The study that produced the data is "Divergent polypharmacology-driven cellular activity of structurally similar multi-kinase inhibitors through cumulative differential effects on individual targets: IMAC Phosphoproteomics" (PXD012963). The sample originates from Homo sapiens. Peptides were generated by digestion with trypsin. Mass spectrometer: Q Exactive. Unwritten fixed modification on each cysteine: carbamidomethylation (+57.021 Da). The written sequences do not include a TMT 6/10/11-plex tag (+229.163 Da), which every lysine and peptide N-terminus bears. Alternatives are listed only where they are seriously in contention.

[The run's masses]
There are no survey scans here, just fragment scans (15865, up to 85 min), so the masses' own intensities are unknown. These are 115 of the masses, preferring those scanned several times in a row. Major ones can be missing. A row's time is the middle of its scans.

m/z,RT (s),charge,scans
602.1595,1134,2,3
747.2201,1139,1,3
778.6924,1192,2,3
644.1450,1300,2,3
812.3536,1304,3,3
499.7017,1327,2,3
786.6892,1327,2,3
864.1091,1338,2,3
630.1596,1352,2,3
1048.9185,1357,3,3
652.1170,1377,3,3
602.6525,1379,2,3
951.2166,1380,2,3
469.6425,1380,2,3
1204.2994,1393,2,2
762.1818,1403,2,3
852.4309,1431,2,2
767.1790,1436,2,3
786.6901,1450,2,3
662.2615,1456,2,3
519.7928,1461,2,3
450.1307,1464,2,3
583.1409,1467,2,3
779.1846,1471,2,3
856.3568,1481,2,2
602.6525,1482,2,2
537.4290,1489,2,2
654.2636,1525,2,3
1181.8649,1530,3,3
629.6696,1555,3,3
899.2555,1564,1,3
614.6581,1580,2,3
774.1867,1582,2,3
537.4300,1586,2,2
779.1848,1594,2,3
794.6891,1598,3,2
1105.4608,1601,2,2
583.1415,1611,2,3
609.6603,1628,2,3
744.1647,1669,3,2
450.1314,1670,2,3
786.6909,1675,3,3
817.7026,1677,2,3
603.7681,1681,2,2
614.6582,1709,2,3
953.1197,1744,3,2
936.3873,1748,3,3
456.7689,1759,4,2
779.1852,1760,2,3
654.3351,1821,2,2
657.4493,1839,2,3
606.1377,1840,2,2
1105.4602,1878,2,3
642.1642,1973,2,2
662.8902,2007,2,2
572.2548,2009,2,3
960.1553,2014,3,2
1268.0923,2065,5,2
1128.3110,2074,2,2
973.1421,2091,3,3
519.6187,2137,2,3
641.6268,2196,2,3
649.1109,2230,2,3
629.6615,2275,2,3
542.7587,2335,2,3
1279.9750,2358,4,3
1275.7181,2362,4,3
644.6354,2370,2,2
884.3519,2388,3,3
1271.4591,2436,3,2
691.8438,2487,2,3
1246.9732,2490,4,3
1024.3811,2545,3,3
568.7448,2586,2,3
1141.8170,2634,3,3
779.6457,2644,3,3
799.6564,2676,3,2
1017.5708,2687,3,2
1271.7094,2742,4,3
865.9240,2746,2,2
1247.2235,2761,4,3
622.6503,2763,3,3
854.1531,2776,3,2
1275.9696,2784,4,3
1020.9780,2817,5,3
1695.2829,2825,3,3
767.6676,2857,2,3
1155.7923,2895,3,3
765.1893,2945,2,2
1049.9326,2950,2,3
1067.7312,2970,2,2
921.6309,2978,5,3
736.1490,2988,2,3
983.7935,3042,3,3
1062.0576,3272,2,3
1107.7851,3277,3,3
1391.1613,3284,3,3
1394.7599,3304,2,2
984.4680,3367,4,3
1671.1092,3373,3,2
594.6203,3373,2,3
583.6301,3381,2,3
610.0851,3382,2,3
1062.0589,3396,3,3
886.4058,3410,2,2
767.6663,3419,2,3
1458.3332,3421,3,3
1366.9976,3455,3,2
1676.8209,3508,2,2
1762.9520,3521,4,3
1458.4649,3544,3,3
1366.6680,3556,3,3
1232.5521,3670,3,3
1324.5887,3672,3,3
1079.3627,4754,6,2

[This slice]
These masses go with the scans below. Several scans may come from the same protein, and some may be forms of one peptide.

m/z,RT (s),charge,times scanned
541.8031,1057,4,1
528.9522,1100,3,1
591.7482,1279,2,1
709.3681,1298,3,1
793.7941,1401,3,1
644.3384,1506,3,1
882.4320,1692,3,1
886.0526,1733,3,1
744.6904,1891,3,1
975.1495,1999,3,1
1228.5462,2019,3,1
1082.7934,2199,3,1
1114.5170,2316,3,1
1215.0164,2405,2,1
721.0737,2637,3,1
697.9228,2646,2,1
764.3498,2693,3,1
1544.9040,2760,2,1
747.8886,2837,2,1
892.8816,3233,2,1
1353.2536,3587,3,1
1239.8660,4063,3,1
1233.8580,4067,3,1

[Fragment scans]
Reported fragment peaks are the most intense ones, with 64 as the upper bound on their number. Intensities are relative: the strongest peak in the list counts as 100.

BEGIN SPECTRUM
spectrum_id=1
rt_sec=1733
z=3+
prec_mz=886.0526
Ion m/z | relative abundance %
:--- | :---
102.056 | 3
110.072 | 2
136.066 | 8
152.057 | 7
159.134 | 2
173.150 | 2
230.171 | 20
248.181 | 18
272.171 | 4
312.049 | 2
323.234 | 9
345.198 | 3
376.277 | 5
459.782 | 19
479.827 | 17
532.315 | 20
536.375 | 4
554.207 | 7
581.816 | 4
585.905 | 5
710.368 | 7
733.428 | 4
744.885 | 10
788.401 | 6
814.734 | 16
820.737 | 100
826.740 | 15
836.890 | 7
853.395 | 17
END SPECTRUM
Peptide candidates: {"DSNELS[+79.9663]DS[+79.9663]AGEEDSADLKR": "70%", "DS[+79.9663]NELSDS[+79.9663]AGEEDSADLKR": "15%"}
Assignments under the best match: 323.234 [y3++] | 459.782 [y6++] | 581.816 [y8++] | 710.368 [y11++] | 345.198 [b1] | 788.401 [b5] | 744.885 [y12-H3PO4++] | 853.395 [parent-H3PO4+++] | 102.056 [E immonium] | 230.171 [intact tag]

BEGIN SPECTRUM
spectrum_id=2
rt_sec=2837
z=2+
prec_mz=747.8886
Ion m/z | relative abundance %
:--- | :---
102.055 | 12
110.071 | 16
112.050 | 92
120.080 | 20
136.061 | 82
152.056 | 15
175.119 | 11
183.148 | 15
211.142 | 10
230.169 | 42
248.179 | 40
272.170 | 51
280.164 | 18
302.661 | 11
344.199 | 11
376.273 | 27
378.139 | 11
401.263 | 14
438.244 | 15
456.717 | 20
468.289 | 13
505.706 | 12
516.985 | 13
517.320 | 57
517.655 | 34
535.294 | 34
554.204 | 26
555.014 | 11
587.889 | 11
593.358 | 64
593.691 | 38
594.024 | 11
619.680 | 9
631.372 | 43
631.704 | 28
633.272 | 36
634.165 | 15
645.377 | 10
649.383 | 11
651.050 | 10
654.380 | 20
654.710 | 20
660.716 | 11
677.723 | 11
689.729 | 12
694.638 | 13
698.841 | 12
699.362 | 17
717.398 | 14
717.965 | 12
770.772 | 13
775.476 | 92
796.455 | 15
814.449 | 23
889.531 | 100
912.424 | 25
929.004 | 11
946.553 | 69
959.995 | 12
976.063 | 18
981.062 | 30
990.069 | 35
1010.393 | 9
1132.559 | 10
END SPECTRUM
Peptide candidates: none found

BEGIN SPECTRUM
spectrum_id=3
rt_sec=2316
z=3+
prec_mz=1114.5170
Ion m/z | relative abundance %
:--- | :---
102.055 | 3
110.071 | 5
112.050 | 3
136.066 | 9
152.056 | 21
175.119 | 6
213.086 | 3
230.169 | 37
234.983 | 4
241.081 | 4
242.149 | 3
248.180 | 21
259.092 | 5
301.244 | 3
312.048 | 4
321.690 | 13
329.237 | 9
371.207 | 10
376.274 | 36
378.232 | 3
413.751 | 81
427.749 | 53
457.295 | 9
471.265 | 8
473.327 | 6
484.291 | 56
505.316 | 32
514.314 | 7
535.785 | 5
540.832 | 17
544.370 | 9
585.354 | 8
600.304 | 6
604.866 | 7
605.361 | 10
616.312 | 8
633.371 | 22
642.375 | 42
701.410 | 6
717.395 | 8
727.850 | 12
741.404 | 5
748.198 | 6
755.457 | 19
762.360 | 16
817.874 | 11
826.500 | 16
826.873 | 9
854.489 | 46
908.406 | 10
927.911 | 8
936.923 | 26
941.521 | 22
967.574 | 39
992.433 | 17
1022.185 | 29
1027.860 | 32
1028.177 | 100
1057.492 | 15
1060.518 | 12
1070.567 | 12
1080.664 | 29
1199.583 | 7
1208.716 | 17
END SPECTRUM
Peptide candidates: {"VQS[+79.9663]GM[+15.9949]GLILQGYESGS[+79.9663]EEEGEIHEK selected as M+1": "45%", "VQSGM[+15.9949]GLILQGYES[+79.9663]GS[+79.9663]EEEGEIHEK selected as M+1": "25%", "VQSGM[+15.9949]GLILQGY[+79.9663]ESGS[+79.9663]EEEGEIHEK selected as M+1": "10%", "VQS[+79.9663]GM[+15.9949]GLILQGYES[+79.9663]GSEEEGEIHEK selected as M+1": "5%"}
Assignments under the best match: 376.274 [y1] | 505.316 [y2] | 642.375 [y3] | 321.690 [y3++] | 755.457 [y4] | 378.232 [y4++] | 941.521 [y6] | 471.265 [y6++] | 1070.567 [y7] | 535.785 [y7++] | 600.304 [y8++] | 329.237 [b1] | 457.295 [b2] | 727.850 [y11-H3PO4++] | 301.244 [a1] | 102.055 [E immonium] | 110.071 [H immonium] | 230.169 [intact tag]

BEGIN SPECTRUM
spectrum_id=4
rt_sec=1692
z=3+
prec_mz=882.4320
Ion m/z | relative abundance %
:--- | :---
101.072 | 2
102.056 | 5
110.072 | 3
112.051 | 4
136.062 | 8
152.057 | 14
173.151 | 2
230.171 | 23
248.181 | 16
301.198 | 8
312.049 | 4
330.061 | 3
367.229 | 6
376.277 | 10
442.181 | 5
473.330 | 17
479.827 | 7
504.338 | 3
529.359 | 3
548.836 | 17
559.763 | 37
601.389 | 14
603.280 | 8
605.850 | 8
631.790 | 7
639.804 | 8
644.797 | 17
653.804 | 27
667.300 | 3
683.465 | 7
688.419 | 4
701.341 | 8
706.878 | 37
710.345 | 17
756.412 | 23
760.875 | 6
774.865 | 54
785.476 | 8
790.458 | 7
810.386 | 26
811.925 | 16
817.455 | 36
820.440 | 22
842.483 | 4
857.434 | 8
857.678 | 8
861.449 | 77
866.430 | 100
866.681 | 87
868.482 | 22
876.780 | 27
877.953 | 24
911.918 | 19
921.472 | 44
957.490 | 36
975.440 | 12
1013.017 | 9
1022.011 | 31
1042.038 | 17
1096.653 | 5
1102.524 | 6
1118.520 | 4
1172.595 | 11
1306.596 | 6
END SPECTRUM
Peptide candidates: {"LSVSSNDTQESGNSS[+79.9663]GPSPGAK selected as M+1": "15%", "LSVSSNDT[+79.9663]QESGNSSGPSPGAK selected as M+1": "15%", "LSVSSNDTQESGNS[+79.9663]SGPSPGAK selected as M+1": "10%", "LSVSSNDTQES[+79.9663]GNSSGPSPGAK selected as M+1": "5%"}
Assignments under the best match: 376.277 [y1] | 504.338 [y3] | 601.389 [y4] | 301.198 [y4++] | 688.419 [y5] | 785.476 [y6] | 842.483 [y7] | 529.359 [b3] | 817.455 [b6] | 1102.524 [y21-H3PO4++] | 101.072 [Q immonium] | 102.056 [E immonium] | 230.171 [intact tag]

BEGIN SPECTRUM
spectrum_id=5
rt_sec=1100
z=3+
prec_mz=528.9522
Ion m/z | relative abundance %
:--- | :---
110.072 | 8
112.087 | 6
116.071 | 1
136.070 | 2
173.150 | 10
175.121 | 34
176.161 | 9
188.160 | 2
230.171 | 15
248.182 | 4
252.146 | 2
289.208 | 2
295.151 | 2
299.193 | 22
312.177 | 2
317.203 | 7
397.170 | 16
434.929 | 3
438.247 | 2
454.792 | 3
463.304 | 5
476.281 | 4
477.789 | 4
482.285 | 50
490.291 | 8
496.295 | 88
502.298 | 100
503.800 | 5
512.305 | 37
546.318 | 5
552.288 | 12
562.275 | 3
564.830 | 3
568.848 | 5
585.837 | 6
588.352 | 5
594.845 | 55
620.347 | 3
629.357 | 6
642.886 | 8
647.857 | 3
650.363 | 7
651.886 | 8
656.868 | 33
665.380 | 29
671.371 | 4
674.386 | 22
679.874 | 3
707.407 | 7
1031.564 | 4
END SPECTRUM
Peptide candidates: {"S[+79.9663]PHKDLGHR": "99%"}
Assignments: 175.121 [y1] | 312.177 [y2] | 482.285 [y4] | 477.789 [y6++] | 546.318 [y7++] | 594.845 [y8++] | 397.170 [b1] | 552.288 [b5++] | 295.151 [y2-NH3] | 585.837 [y8-H2O++] | 588.352 [b7-H3PO4++] | 496.295 [parent-H3PO4+++] | 707.407 [internal PHKD] | 110.072 [H immonium] | 112.087 [R-NH3 immonium] | 230.171 [intact tag]

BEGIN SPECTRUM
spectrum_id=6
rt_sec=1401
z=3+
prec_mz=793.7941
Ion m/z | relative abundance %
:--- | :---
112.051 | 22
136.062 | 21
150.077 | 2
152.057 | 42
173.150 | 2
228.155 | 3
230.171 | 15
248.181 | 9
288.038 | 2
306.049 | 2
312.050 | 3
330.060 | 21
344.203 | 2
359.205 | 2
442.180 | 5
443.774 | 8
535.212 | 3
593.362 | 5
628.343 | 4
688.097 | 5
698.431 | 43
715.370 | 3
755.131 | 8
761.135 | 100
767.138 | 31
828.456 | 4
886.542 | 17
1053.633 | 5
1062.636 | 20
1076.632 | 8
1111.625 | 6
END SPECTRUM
Peptide candidates: {"KTES[+79.9663]PIKLSPATPSR": "85%"}
Assignments: 359.205 [y3] | 628.343 [y6] | 715.370 [y7] | 828.456 [y8] | 593.362 [y9++] | 698.431 [y11++] | 886.542 [b4-H3PO4] | 443.774 [b4-H3PO4++] | 761.135 [parent-H3PO4+++] | 230.171 [intact tag]

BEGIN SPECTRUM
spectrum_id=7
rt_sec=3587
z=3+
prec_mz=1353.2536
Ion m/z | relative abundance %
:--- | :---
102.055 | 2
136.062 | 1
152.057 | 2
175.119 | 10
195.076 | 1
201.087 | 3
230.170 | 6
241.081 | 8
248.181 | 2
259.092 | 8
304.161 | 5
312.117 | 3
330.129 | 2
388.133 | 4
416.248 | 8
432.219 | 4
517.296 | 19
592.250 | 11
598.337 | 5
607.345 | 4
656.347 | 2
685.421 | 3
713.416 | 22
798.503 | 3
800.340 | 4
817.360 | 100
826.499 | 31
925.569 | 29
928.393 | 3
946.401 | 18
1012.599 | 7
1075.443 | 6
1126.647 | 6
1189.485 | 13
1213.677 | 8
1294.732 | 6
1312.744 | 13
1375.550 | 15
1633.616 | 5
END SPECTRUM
Peptide candidates: {"WTPVIVSNSVVS[+79.9663]EEEEEEAEEGENEEPQCQER selected as M+1": "98%"}
Assignments: 175.119 [y1] | 304.161 [y2] | 432.219 [y3] | 592.250 [y4] | 817.360 [y6] | 946.401 [y7] | 1075.443 [y8] | 1189.485 [y9] | 1375.550 [y11] | 416.248 [b1] | 517.296 [b2] | 713.416 [b4] | 826.499 [b5] | 925.569 [b6] | 1012.599 [b7] | 1126.647 [b8] | 1213.677 [b9] | 1312.744 [b10] | 800.340 [y6-NH3] | 928.393 [y7-H2O] | 1294.732 [b10-H2O] | 685.421 [a4] | 798.503 [a5] | 201.087 [internal EA] | 241.081 [internal EE-H2O] | 259.092 [internal EE] | 312.117 [internal EEA-H2O] | 330.129 [internal EEA] | 388.133 [internal EEE] | 102.055 [E immonium] | 230.170 [intact tag]

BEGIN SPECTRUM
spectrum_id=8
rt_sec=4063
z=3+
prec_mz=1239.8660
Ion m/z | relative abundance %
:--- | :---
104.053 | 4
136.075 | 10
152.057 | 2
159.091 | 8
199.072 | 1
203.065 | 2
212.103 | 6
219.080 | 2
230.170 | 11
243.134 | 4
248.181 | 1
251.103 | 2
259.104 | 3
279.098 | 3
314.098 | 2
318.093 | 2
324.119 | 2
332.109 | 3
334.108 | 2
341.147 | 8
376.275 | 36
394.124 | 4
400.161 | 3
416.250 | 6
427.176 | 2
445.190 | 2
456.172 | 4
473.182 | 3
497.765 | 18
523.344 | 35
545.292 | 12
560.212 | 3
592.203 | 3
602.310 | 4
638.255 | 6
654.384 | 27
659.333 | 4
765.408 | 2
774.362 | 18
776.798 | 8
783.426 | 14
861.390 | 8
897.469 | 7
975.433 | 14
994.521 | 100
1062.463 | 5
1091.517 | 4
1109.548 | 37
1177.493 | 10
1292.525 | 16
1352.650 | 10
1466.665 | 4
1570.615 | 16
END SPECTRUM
Peptide candidates: {"WEGGDSNSDDYDLESDM[+15.9949]SNGWDPNEMFK selected as M+3": "65%", "WEGGDSNSDDYDLESDM[+15.9949]SN[+0.9840]GWDPNEMFK selected as M+2": "35%"}
Assignments under the best match: 376.275 [y1] | 523.344 [y2] | 654.384 [y3] | 783.426 [y4] | 897.469 [y5] | 994.521 [y6] | 497.765 [y6++] | 1109.548 [y7] | 1352.650 [y9] | 416.250 [b1] | 545.292 [b2] | 602.310 [b3] | 659.333 [b4] | 774.362 [b5] | 861.390 [b6] | 975.433 [b7] | 1062.463 [b8] | 1177.493 [b9] | 1292.525 [b10] | 1570.615 [b12] | 765.408 [y4-H2O] | 203.065 [internal DS] | 212.103 [internal PN] | 243.134 [internal LE] | 251.103 [internal DY-CO] | 259.104 [internal SNG] | 279.098 [internal DY] | 314.098 [internal ESD-H2O] | 318.093 [internal SDD] | 332.109 [internal ESD] | 341.147 [internal PNE] | 394.124 [internal DDY] | 445.190 [internal DLES] | 456.172 [internal DPNE] | 104.053 [M immonium] | 136.075 [Y immonium] | 159.091 [W immonium] | 230.170 [intact tag]

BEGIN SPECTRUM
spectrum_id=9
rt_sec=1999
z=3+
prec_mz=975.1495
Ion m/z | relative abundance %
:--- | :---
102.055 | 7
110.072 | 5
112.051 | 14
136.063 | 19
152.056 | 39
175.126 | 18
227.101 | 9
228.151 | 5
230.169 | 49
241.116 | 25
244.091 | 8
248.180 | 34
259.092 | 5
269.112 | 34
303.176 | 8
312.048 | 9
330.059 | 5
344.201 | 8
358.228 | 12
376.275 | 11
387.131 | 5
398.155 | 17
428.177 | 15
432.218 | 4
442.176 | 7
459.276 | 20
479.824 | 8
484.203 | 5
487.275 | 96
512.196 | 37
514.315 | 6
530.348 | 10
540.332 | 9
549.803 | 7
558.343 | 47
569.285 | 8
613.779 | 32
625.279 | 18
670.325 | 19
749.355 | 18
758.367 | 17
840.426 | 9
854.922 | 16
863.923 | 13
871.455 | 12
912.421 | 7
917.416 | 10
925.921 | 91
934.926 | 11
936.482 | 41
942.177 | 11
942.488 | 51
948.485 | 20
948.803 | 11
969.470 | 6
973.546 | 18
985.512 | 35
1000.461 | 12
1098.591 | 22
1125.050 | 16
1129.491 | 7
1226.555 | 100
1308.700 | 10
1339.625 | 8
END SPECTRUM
Peptide candidates: {"QTVPSENIPLPECSS[+79.9663]PPSCKR selected as M+2": "80%", "QTVPSENIPLPECS[+79.9663]SPPSCKR selected as M+2": "10%"}
Assignments under the best match: 973.546 [y6] | 487.275 [y6++] | 912.421 [y13++] | 358.228 [b1] | 459.276 [b2] | 558.343 [b3] | 985.512 [b7] | 1098.591 [b8] | 758.367 [y11-H3PO4++] | 540.332 [b3-H2O] | 530.348 [a3] | 387.131 [internal PEC] | 428.177 [internal PSEN] | 442.176 [internal PPSC] | 102.055 [E immonium] | 230.169 [intact tag]

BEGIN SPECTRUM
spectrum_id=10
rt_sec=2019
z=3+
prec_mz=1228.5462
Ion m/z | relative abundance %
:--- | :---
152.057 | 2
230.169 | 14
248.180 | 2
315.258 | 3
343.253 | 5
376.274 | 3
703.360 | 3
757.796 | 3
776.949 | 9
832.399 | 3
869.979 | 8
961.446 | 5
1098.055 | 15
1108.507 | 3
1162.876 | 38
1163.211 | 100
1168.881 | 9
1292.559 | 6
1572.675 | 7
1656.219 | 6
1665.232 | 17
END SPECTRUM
Peptide candidates: {"IACEEEFS[+79.9663]DS[+79.9663]EEEGEGGRKNSSNFK selected as M+1": "85%"}
Assignments: 376.274 [y1] | 776.949 [y10++] | 869.979 [y12++] | 343.253 [b1] | 703.360 [b4] | 832.399 [b5] | 961.446 [b6] | 1108.507 [b7] | 1098.055 [y16-H3PO4++] | 1292.559 [b9-H3PO4] | 315.258 [a1] | 230.169 [intact tag]

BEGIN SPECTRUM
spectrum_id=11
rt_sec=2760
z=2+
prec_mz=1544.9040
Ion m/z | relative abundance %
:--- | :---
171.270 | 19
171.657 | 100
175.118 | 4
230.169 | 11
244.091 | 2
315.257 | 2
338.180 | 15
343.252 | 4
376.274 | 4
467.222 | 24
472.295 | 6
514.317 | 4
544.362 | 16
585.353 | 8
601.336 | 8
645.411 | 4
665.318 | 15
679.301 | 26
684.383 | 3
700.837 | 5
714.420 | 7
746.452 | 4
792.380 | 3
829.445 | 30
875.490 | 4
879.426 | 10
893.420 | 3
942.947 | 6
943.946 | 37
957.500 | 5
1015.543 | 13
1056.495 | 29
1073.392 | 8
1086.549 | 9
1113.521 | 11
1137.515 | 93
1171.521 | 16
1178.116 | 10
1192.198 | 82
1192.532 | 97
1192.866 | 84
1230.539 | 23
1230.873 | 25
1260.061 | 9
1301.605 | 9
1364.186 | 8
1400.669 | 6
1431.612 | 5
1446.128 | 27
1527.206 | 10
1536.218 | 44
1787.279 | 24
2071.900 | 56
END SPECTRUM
Peptide candidates: no peptide assigned

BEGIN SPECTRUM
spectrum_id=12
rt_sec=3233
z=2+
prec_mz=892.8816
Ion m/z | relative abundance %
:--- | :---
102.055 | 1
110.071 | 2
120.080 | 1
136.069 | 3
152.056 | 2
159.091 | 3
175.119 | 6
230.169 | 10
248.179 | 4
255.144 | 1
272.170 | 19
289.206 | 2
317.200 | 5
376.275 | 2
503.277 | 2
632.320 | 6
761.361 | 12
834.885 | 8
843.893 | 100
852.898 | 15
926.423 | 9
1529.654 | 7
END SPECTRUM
Peptide candidates: {"SWEEPNWMGS[+79.9663]PR": "99%"}
Assignments: 175.119 [y1] | 272.170 [y2] | 317.200 [b1] | 503.277 [b2] | 632.320 [b3] | 761.361 [b4] | 255.144 [y2-NH3] | 926.423 [y8-H3PO4] | 289.206 [a1] | 843.893 [parent-H3PO4++] | 102.055 [E immonium] | 159.091 [W immonium] | 230.169 [intact tag]

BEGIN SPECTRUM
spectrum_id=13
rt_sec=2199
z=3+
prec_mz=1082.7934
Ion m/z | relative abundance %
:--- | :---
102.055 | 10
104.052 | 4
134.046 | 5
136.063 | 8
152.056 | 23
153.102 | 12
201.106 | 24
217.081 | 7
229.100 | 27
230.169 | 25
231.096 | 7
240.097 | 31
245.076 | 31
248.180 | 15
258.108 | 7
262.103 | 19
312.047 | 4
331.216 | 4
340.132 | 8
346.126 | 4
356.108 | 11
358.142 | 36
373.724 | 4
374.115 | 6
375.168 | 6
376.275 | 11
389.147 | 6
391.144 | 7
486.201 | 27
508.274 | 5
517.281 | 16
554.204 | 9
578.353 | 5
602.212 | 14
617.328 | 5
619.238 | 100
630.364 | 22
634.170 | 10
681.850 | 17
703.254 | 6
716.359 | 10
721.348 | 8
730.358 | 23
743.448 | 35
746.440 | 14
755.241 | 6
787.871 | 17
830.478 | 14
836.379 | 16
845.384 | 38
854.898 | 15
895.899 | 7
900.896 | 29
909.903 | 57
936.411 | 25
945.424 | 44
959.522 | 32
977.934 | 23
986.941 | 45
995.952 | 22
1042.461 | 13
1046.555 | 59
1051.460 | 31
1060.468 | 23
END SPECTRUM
Peptide candidates: {"TGEILSESSM[+15.9949]ENDDEATEVTDEPMEQD": "90%"}
Assignments: 134.046 [y1] | 262.103 [y2] | 391.144 [y3] | 619.238 [y5] | 331.216 [b1] | 517.281 [b3] | 630.364 [b4] | 743.448 [b5] | 830.478 [b6] | 959.522 [b7] | 1046.555 [b8] | 245.076 [y2-NH3] | 374.115 [y3-NH3] | 602.212 [y5-NH3] | 340.132 [internal EPM-H2O] | 346.126 [internal TDE] | 358.142 [internal EPM] | 389.147 [internal MEQ] | 486.201 [internal PMEQ] | 102.055 [E immonium] | 104.052 [M immonium] | 230.169 [intact tag]

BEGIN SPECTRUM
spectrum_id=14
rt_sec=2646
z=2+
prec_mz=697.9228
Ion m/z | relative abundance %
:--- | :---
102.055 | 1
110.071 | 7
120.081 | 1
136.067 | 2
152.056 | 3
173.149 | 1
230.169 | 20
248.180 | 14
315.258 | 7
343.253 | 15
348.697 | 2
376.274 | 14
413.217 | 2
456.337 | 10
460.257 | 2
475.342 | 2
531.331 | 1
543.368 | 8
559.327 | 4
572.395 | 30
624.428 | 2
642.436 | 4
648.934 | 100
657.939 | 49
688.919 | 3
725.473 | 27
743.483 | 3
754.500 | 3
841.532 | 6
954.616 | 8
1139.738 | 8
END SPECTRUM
Peptide candidates: {"IISVT[+79.9663]PVK": "99%"}
Assignments: 376.274 [y1] | 475.342 [y2] | 572.395 [y3] | 343.253 [b1] | 456.337 [b2] | 543.368 [b3] | 642.436 [b4] | 754.500 [y5-H3PO4] | 841.532 [y6-H3PO4] | 954.616 [y7-H3PO4] | 624.428 [b4-H2O] | 725.473 [b5-H3PO4] | 315.258 [a1] | 648.934 [parent-H3PO4++] | 688.919 [parent-H2O++] | 230.169 [intact tag]

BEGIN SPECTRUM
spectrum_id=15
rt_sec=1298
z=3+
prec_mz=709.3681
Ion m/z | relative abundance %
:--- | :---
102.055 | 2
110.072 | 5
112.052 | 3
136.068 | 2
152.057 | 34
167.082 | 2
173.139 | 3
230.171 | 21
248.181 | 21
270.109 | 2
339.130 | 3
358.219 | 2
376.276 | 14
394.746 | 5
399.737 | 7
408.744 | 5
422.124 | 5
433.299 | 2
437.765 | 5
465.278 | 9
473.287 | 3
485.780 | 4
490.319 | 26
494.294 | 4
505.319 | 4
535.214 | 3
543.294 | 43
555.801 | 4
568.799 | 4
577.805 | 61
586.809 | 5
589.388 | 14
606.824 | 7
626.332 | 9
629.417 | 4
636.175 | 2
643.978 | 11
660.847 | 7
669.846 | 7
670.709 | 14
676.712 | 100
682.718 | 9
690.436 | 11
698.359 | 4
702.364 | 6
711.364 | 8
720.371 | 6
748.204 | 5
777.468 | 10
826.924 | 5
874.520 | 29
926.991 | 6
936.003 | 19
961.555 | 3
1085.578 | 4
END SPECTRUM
Peptide candidates: {"LRESTPGDS[+79.9663]PSTVNK": "99%"}
Assignments: 376.276 [y1] | 490.319 [y2] | 589.388 [y3] | 690.436 [y4] | 777.468 [y5] | 874.520 [y6] | 437.765 [y6++] | 358.219 [b4++] | 408.744 [b5++] | 485.780 [b7++] | 1085.578 [b8] | 543.294 [b8++] | 606.824 [y10-H3PO4++] | 399.737 [b5-H2O++] | 577.805 [b9-H3PO4++] | 626.332 [b10-H3PO4++] | 669.846 [b11-H3PO4++] | 720.371 [b12-H3PO4++] | 826.924 [b14-H3PO4++] | 676.712 [parent-H3PO4+++] | 270.109 [internal PGD] | 102.055 [E immonium] | 230.171 [intact tag]

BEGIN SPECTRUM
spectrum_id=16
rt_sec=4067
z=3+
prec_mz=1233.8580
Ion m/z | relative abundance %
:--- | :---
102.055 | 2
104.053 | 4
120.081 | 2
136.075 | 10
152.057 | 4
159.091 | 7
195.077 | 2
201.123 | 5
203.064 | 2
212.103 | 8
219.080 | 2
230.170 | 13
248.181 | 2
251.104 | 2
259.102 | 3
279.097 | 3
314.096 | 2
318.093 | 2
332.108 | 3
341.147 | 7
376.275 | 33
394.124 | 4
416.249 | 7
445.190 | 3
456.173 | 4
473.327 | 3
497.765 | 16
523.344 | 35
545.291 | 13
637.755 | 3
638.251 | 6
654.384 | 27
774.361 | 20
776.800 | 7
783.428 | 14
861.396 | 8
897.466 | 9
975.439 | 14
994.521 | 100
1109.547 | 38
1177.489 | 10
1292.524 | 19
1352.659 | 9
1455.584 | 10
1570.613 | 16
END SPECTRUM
Peptide candidates: {"WEGGDSNSDDYDLESDMSNGWDPNEMFK selected as M+1": "50%", "WEGGDSNSDDYDLESDMSN[+0.9840]GWDPNEMFK": "45%"}
Assignments under the best match: 376.275 [y1] | 523.344 [y2] | 654.384 [y3] | 783.428 [y4] | 897.466 [y5] | 994.521 [y6] | 497.765 [y6++] | 1109.547 [y7] | 1352.659 [y9] | 416.249 [b1] | 545.291 [b2] | 774.361 [b5] | 861.396 [b6] | 975.439 [b7] | 1177.489 [b9] | 1292.524 [b10] | 1455.584 [b11] | 1570.613 [b12] | 203.064 [internal DS] | 212.103 [internal PN] | 219.080 [internal MS] | 251.104 [internal DY-CO] | 259.102 [internal SNG] | 279.097 [internal DY] | 314.096 [internal ESD-H2O] | 318.093 [internal SDD] | 332.108 [internal ESD] | 341.147 [internal PNE] | 394.124 [internal DDY] | 445.190 [internal DLES] | 456.173 [internal DPNE] | 102.055 [E immonium] | 104.053 [M immonium] | 120.081 [F immonium] | 136.075 [Y immonium] | 159.091 [W immonium] | 230.170 [intact tag]

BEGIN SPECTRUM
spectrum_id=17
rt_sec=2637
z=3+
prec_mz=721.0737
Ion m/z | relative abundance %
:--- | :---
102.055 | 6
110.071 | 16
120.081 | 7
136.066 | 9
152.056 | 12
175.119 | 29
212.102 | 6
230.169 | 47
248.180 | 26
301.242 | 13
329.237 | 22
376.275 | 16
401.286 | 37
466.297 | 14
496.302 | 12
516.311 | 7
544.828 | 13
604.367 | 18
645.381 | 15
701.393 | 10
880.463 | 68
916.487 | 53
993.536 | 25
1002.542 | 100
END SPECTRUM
Peptide candidates: {"VHFEESSKLEDLLR selected as M+1": "90%"}
Assignments: 175.119 [y1] | 401.286 [y3] | 516.311 [y4] | 645.381 [y9++] | 916.487 [y13++] | 329.237 [b1] | 466.297 [b2] | 880.463 [b11++] | 701.393 [y10-NH3++] | 301.242 [a1] | 102.055 [E immonium] | 110.071 [H immonium] | 120.081 [F immonium] | 230.169 [intact tag]

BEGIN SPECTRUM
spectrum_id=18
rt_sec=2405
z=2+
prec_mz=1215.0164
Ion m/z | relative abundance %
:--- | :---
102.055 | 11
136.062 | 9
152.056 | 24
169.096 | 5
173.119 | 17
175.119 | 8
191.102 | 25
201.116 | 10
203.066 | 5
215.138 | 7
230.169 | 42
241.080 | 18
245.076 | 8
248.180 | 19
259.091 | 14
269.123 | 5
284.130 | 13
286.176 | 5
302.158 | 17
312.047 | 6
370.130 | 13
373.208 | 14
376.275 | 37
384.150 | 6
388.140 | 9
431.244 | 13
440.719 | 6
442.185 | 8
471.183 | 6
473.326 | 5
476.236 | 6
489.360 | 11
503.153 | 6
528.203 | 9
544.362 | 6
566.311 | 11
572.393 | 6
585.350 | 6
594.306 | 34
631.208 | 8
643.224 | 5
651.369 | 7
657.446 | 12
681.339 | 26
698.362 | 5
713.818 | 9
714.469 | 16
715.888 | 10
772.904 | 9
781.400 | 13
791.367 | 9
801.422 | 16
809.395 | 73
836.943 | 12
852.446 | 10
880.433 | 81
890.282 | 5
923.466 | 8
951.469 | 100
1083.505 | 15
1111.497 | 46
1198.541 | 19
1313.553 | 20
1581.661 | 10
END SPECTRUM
Peptide candidates: {"GGSYSQAACSDSAQGSDVS[+79.9663]LTA selected as M+1": "80%", "GGSYSQAACSDS[+79.9663]AQGSDVSLTA selected as M+1": "5%", "GGSYSQAACSDSAQGS[+79.9663]DVSLTA selected as M+1": "5%"}
Assignments under the best match: 191.102 [y2] | 471.183 [y4] | 431.244 [b3] | 594.306 [b4] | 681.339 [b5] | 809.395 [b6] | 880.433 [b7] | 951.469 [b8] | 1111.497 [b9] | 1198.541 [b10] | 1313.553 [b11] | 286.176 [y3-H2O] | 373.208 [y4-H3PO4] | 1581.661 [b14-H2O] | 566.311 [a4] | 781.400 [a6] | 1083.505 [a9] | 203.066 [internal SD] | 215.138 [internal LT] | 230.169 [intact tag]

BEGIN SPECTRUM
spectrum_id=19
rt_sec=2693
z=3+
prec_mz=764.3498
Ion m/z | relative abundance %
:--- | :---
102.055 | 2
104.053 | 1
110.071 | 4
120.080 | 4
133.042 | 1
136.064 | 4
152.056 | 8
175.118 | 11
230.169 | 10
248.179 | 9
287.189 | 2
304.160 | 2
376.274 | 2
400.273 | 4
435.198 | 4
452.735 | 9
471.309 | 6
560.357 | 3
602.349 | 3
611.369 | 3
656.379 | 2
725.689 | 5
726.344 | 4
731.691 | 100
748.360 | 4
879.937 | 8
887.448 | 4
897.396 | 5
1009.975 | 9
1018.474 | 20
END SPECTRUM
Peptide candidates: {"GLAMGGGGGAS[+79.9663]FDRAIEMER": "99%"}
Assignments: 175.118 [y1] | 304.160 [y2] | 435.198 [y3] | 748.360 [y6] | 452.735 [y7++] | 287.189 [b1] | 400.273 [b2] | 471.309 [b3] | 602.349 [b4] | 887.448 [b9] | 897.396 [y18-H3PO4++] | 879.937 [b17-H3PO4++] | 1009.975 [b19-H3PO4++] | 731.691 [parent-H3PO4+++] | 102.055 [E immonium] | 104.053 [M immonium] | 120.080 [F immonium] | 230.169 [intact tag]

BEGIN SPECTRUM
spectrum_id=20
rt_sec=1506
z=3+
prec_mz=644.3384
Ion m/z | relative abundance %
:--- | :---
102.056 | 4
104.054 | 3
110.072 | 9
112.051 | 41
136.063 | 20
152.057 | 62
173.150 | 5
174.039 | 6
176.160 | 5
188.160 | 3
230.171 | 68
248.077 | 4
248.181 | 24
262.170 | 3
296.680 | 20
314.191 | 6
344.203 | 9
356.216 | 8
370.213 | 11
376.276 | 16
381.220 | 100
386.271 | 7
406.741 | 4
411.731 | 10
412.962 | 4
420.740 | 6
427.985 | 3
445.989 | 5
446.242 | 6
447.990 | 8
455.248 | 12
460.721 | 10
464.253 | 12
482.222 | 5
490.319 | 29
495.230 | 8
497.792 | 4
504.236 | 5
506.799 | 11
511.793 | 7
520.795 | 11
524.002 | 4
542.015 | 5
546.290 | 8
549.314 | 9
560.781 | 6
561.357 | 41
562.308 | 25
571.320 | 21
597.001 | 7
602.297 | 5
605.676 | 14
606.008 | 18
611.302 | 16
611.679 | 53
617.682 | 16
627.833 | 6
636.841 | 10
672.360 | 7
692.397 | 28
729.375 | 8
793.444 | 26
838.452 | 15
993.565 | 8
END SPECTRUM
Peptide candidates: {"RHS[+79.9663]FTSLTMANK": "99%"}
Assignments: 376.276 [y1] | 490.319 [y2] | 561.357 [y3] | 692.397 [y4] | 793.444 [y5] | 993.565 [y7] | 386.271 [b1] | 262.170 [b2++] | 296.680 [b3-H3PO4++] | 370.213 [b4-H3PO4++] | 420.740 [b5-H3PO4++] | 460.721 [b5-H2O++] | 464.253 [b6-H3PO4++] | 504.236 [b6-H2O++] | 520.795 [b7-H3PO4++] | 560.781 [b7-H2O++] | 571.320 [b8-H3PO4++] | 611.302 [b8-H2O++] | 636.841 [b9-H3PO4++] | 672.360 [b10-H3PO4++] | 729.375 [b11-H3PO4++] | 611.679 [parent-H3PO4+++] | 104.054 [M immonium] | 110.072 [H immonium] | 230.171 [intact tag]

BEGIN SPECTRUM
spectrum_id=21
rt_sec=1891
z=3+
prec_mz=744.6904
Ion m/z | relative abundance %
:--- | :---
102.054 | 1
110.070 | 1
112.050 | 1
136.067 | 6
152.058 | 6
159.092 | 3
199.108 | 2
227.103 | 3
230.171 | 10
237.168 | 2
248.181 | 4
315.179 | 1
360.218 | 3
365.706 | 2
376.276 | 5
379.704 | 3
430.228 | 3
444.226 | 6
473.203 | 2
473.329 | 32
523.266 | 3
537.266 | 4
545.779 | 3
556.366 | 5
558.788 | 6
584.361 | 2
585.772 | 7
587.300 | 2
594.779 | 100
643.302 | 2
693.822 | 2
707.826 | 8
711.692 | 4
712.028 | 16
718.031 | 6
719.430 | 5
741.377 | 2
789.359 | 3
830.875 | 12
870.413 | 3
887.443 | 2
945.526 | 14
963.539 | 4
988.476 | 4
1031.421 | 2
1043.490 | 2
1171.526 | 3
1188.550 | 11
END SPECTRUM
Peptide candidates: {"NREEEWDPEYT[+79.9663]PK selected as M+1": "99%"}
Assignments: 376.276 [y1] | 473.329 [y2] | 237.168 [y2++] | 315.179 [b3++] | 379.704 [b4++] | 887.443 [b5] | 444.226 [b5++] | 537.266 [b6++] | 1188.550 [b7] | 594.779 [b7++] | 643.302 [b8++] | 707.826 [b9++] | 789.359 [b10++] | 556.366 [y3-H3PO4] | 719.430 [y4-H3PO4] | 360.218 [y4-H3PO4++] | 945.526 [y6-H3PO4] | 741.377 [b4-NH3] | 870.413 [b5-NH3] | 1171.526 [b7-NH3] | 585.772 [b7-H2O++] | 830.875 [b11-H3PO4++] | 711.692 [parent-H3PO4+++] | 199.108 [internal PE-CO] | 227.103 [internal PE] | 102.054 [E immonium] | 159.092 [W immonium] | 230.171 [intact tag] | 712.028 [parent-H3PO4+++ isotope]

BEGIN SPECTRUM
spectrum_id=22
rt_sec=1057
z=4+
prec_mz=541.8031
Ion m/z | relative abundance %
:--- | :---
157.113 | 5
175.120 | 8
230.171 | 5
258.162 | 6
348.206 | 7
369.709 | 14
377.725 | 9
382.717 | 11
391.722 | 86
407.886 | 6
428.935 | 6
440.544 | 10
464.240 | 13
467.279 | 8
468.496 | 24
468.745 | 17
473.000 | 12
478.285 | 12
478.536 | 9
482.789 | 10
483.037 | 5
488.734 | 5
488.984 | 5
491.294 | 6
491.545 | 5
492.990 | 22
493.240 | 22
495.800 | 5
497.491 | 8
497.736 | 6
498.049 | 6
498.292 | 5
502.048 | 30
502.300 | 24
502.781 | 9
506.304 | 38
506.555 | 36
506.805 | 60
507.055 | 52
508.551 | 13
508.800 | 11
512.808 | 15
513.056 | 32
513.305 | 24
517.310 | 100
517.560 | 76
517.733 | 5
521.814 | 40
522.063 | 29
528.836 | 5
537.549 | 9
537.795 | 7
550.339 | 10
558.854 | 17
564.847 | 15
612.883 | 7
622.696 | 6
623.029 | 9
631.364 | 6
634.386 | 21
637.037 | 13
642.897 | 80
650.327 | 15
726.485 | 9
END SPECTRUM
Peptide candidates: {"ERPTS[+79.9663]PAPHRPPKR": "75%", "ERPT[+79.9663]SPAPHRPPKR": "15%"}
Assignments under the best match: 175.120 [y1] | 726.485 [y4] | 558.854 [y7++] | 642.897 [y9++] | 428.935 [y9+++] | 258.162 [b2++] | 550.339 [y7-NH3++] | 634.386 [y9-NH3++] | 498.292 [b2-NH3] | 348.206 [b4-H2O++] | 391.722 [b5-H3PO4++] | 517.310 [parent-H3PO4++++] | 537.549 [parent-NH3++++] | 230.171 [intact tag] | 517.560 [parent-H3PO4++++ isotope] | 537.795 [parent-NH3++++ isotope]

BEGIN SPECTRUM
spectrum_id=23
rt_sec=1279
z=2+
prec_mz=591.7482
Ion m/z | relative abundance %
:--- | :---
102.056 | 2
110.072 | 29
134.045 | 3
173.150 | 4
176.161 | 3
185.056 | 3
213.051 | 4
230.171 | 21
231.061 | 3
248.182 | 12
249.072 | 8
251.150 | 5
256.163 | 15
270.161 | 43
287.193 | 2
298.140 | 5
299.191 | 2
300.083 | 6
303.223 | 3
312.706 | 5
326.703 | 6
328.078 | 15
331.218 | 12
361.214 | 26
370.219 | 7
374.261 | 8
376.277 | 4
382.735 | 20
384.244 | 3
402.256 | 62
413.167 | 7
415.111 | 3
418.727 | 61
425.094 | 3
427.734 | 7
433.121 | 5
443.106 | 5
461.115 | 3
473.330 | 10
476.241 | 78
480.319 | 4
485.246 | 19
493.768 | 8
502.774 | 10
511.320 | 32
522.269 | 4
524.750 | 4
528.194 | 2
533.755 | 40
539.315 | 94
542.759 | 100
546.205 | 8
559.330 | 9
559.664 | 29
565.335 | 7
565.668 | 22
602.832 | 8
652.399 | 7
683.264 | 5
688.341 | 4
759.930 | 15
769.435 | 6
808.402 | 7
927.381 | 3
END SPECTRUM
Peptide candidates: {"TAHLS[+79.9663]DDD": "99%"}
Assignments: 134.045 [y1] | 249.072 [y2] | 331.218 [b1] | 402.256 [b2] | 539.315 [b3] | 652.399 [b4] | 326.703 [b4++] | 231.061 [y2-H2O] | 433.121 [y4-H3PO4] | 546.205 [y5-H3PO4] | 683.264 [y6-H3PO4] | 384.244 [b2-H2O] | 361.214 [b5-H3PO4++] | 418.727 [b6-H3PO4++] | 476.241 [b7-H3PO4++] | 303.223 [a1] | 374.261 [a2] | 511.320 [a3] | 542.759 [parent-H3PO4++] | 251.150 [internal HL] | 110.072 [H immonium] | 230.171 [intact tag]

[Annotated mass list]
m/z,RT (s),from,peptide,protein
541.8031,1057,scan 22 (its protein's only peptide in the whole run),ERPTS[+79.9663]PAPHRPPKR (site uncertain),SIRT6 (rests on one peptide)
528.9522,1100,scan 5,S[+79.9663]PHKDLGHR,UBXN7
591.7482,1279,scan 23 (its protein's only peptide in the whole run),TAHLS[+79.9663]DDD,TMEM44 (rests on one peptide)
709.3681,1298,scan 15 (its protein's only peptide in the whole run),LRESTPGDS[+79.9663]PSTVNK,UBAP2 (rests on one peptide)
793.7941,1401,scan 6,KTES[+79.9663]PIKLSPATPSR,MORC2
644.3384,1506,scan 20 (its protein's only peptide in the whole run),RHS[+79.9663]FTSLTMANK,SH3RF1 (rests on one peptide)
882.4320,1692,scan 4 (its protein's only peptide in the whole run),LSVSSNDTQESGNSS[+79.9663]GPSPGAK selected as M+1 (only a guess),"ARFGEF1, if the peptide is right (rests on one peptide)"
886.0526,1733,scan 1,DSNELS[+79.9663]DS[+79.9663]AGEEDSADLKR (site uncertain),MORC2
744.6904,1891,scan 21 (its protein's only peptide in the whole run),NREEEWDPEYT[+79.9663]PK selected as M+1,THRAP3 (rests on one peptide)
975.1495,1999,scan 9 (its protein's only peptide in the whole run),QTVPSENIPLPECSS[+79.9663]PPSCKR selected as M+2 (site uncertain),BARD1 (rests on one peptide)
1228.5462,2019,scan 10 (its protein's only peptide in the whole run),IACEEEFS[+79.9663]DS[+79.9663]EEEGEGGRKNSSNFK selected as M+1,HDAC1 (rests on one peptide)
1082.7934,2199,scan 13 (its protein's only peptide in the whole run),TGEILSESSM[+15.9949]ENDDEATEVTDEPMEQD,PPP4R2 (rests on one peptide)
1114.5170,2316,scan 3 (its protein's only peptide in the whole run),VQS[+79.9663]GM[+15.9949]GLILQGYESGS[+79.9663]EEEGEIHEK selected as M+1 (site uncertain),PRP4K (rests on one peptide)
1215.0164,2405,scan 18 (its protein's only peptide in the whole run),GGSYSQAACSDSAQGSDVS[+79.9663]LTA selected as M+1 (site uncertain),HLA-B (rests on one peptide)
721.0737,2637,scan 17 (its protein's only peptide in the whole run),VHFEESSKLEDLLR selected as M+1,XRCC6 (rests on one peptide)
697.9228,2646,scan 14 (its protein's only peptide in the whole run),IISVT[+79.9663]PVK,PDS5A (rests on one peptide)
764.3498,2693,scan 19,GLAMGGGGGAS[+79.9663]FDRAIEMER,HNRNPM
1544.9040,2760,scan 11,not assigned,-
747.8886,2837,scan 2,not assigned,-
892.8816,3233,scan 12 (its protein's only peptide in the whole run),SWEEPNWMGS[+79.9663]PR,MIEF1 (rests on one peptide)
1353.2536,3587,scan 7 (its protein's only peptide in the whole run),WTPVIVSNSVVS[+79.9663]EEEEEEAEEGENEEPQCQER selected as M+1,KAT6A (rests on one peptide)
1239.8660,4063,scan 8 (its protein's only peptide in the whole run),WEGGDSNSDDYDLESDM[+15.9949]SNGWDPNEMFK selected as M+3 (uncertain),ATXN2L (rests on one peptide)
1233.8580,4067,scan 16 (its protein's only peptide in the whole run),WEGGDSNSDDYDLESDMSNGWDPNEMFK selected as M+1 (uncertain),ATXN2L (rests on one peptide)

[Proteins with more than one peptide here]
- Scans 1 and 6: 2 peptides of ATPase MORC2 (MORC2, Q9Y6X9). These scans cover residues 722-736 and 772-790 of its 1032 residues.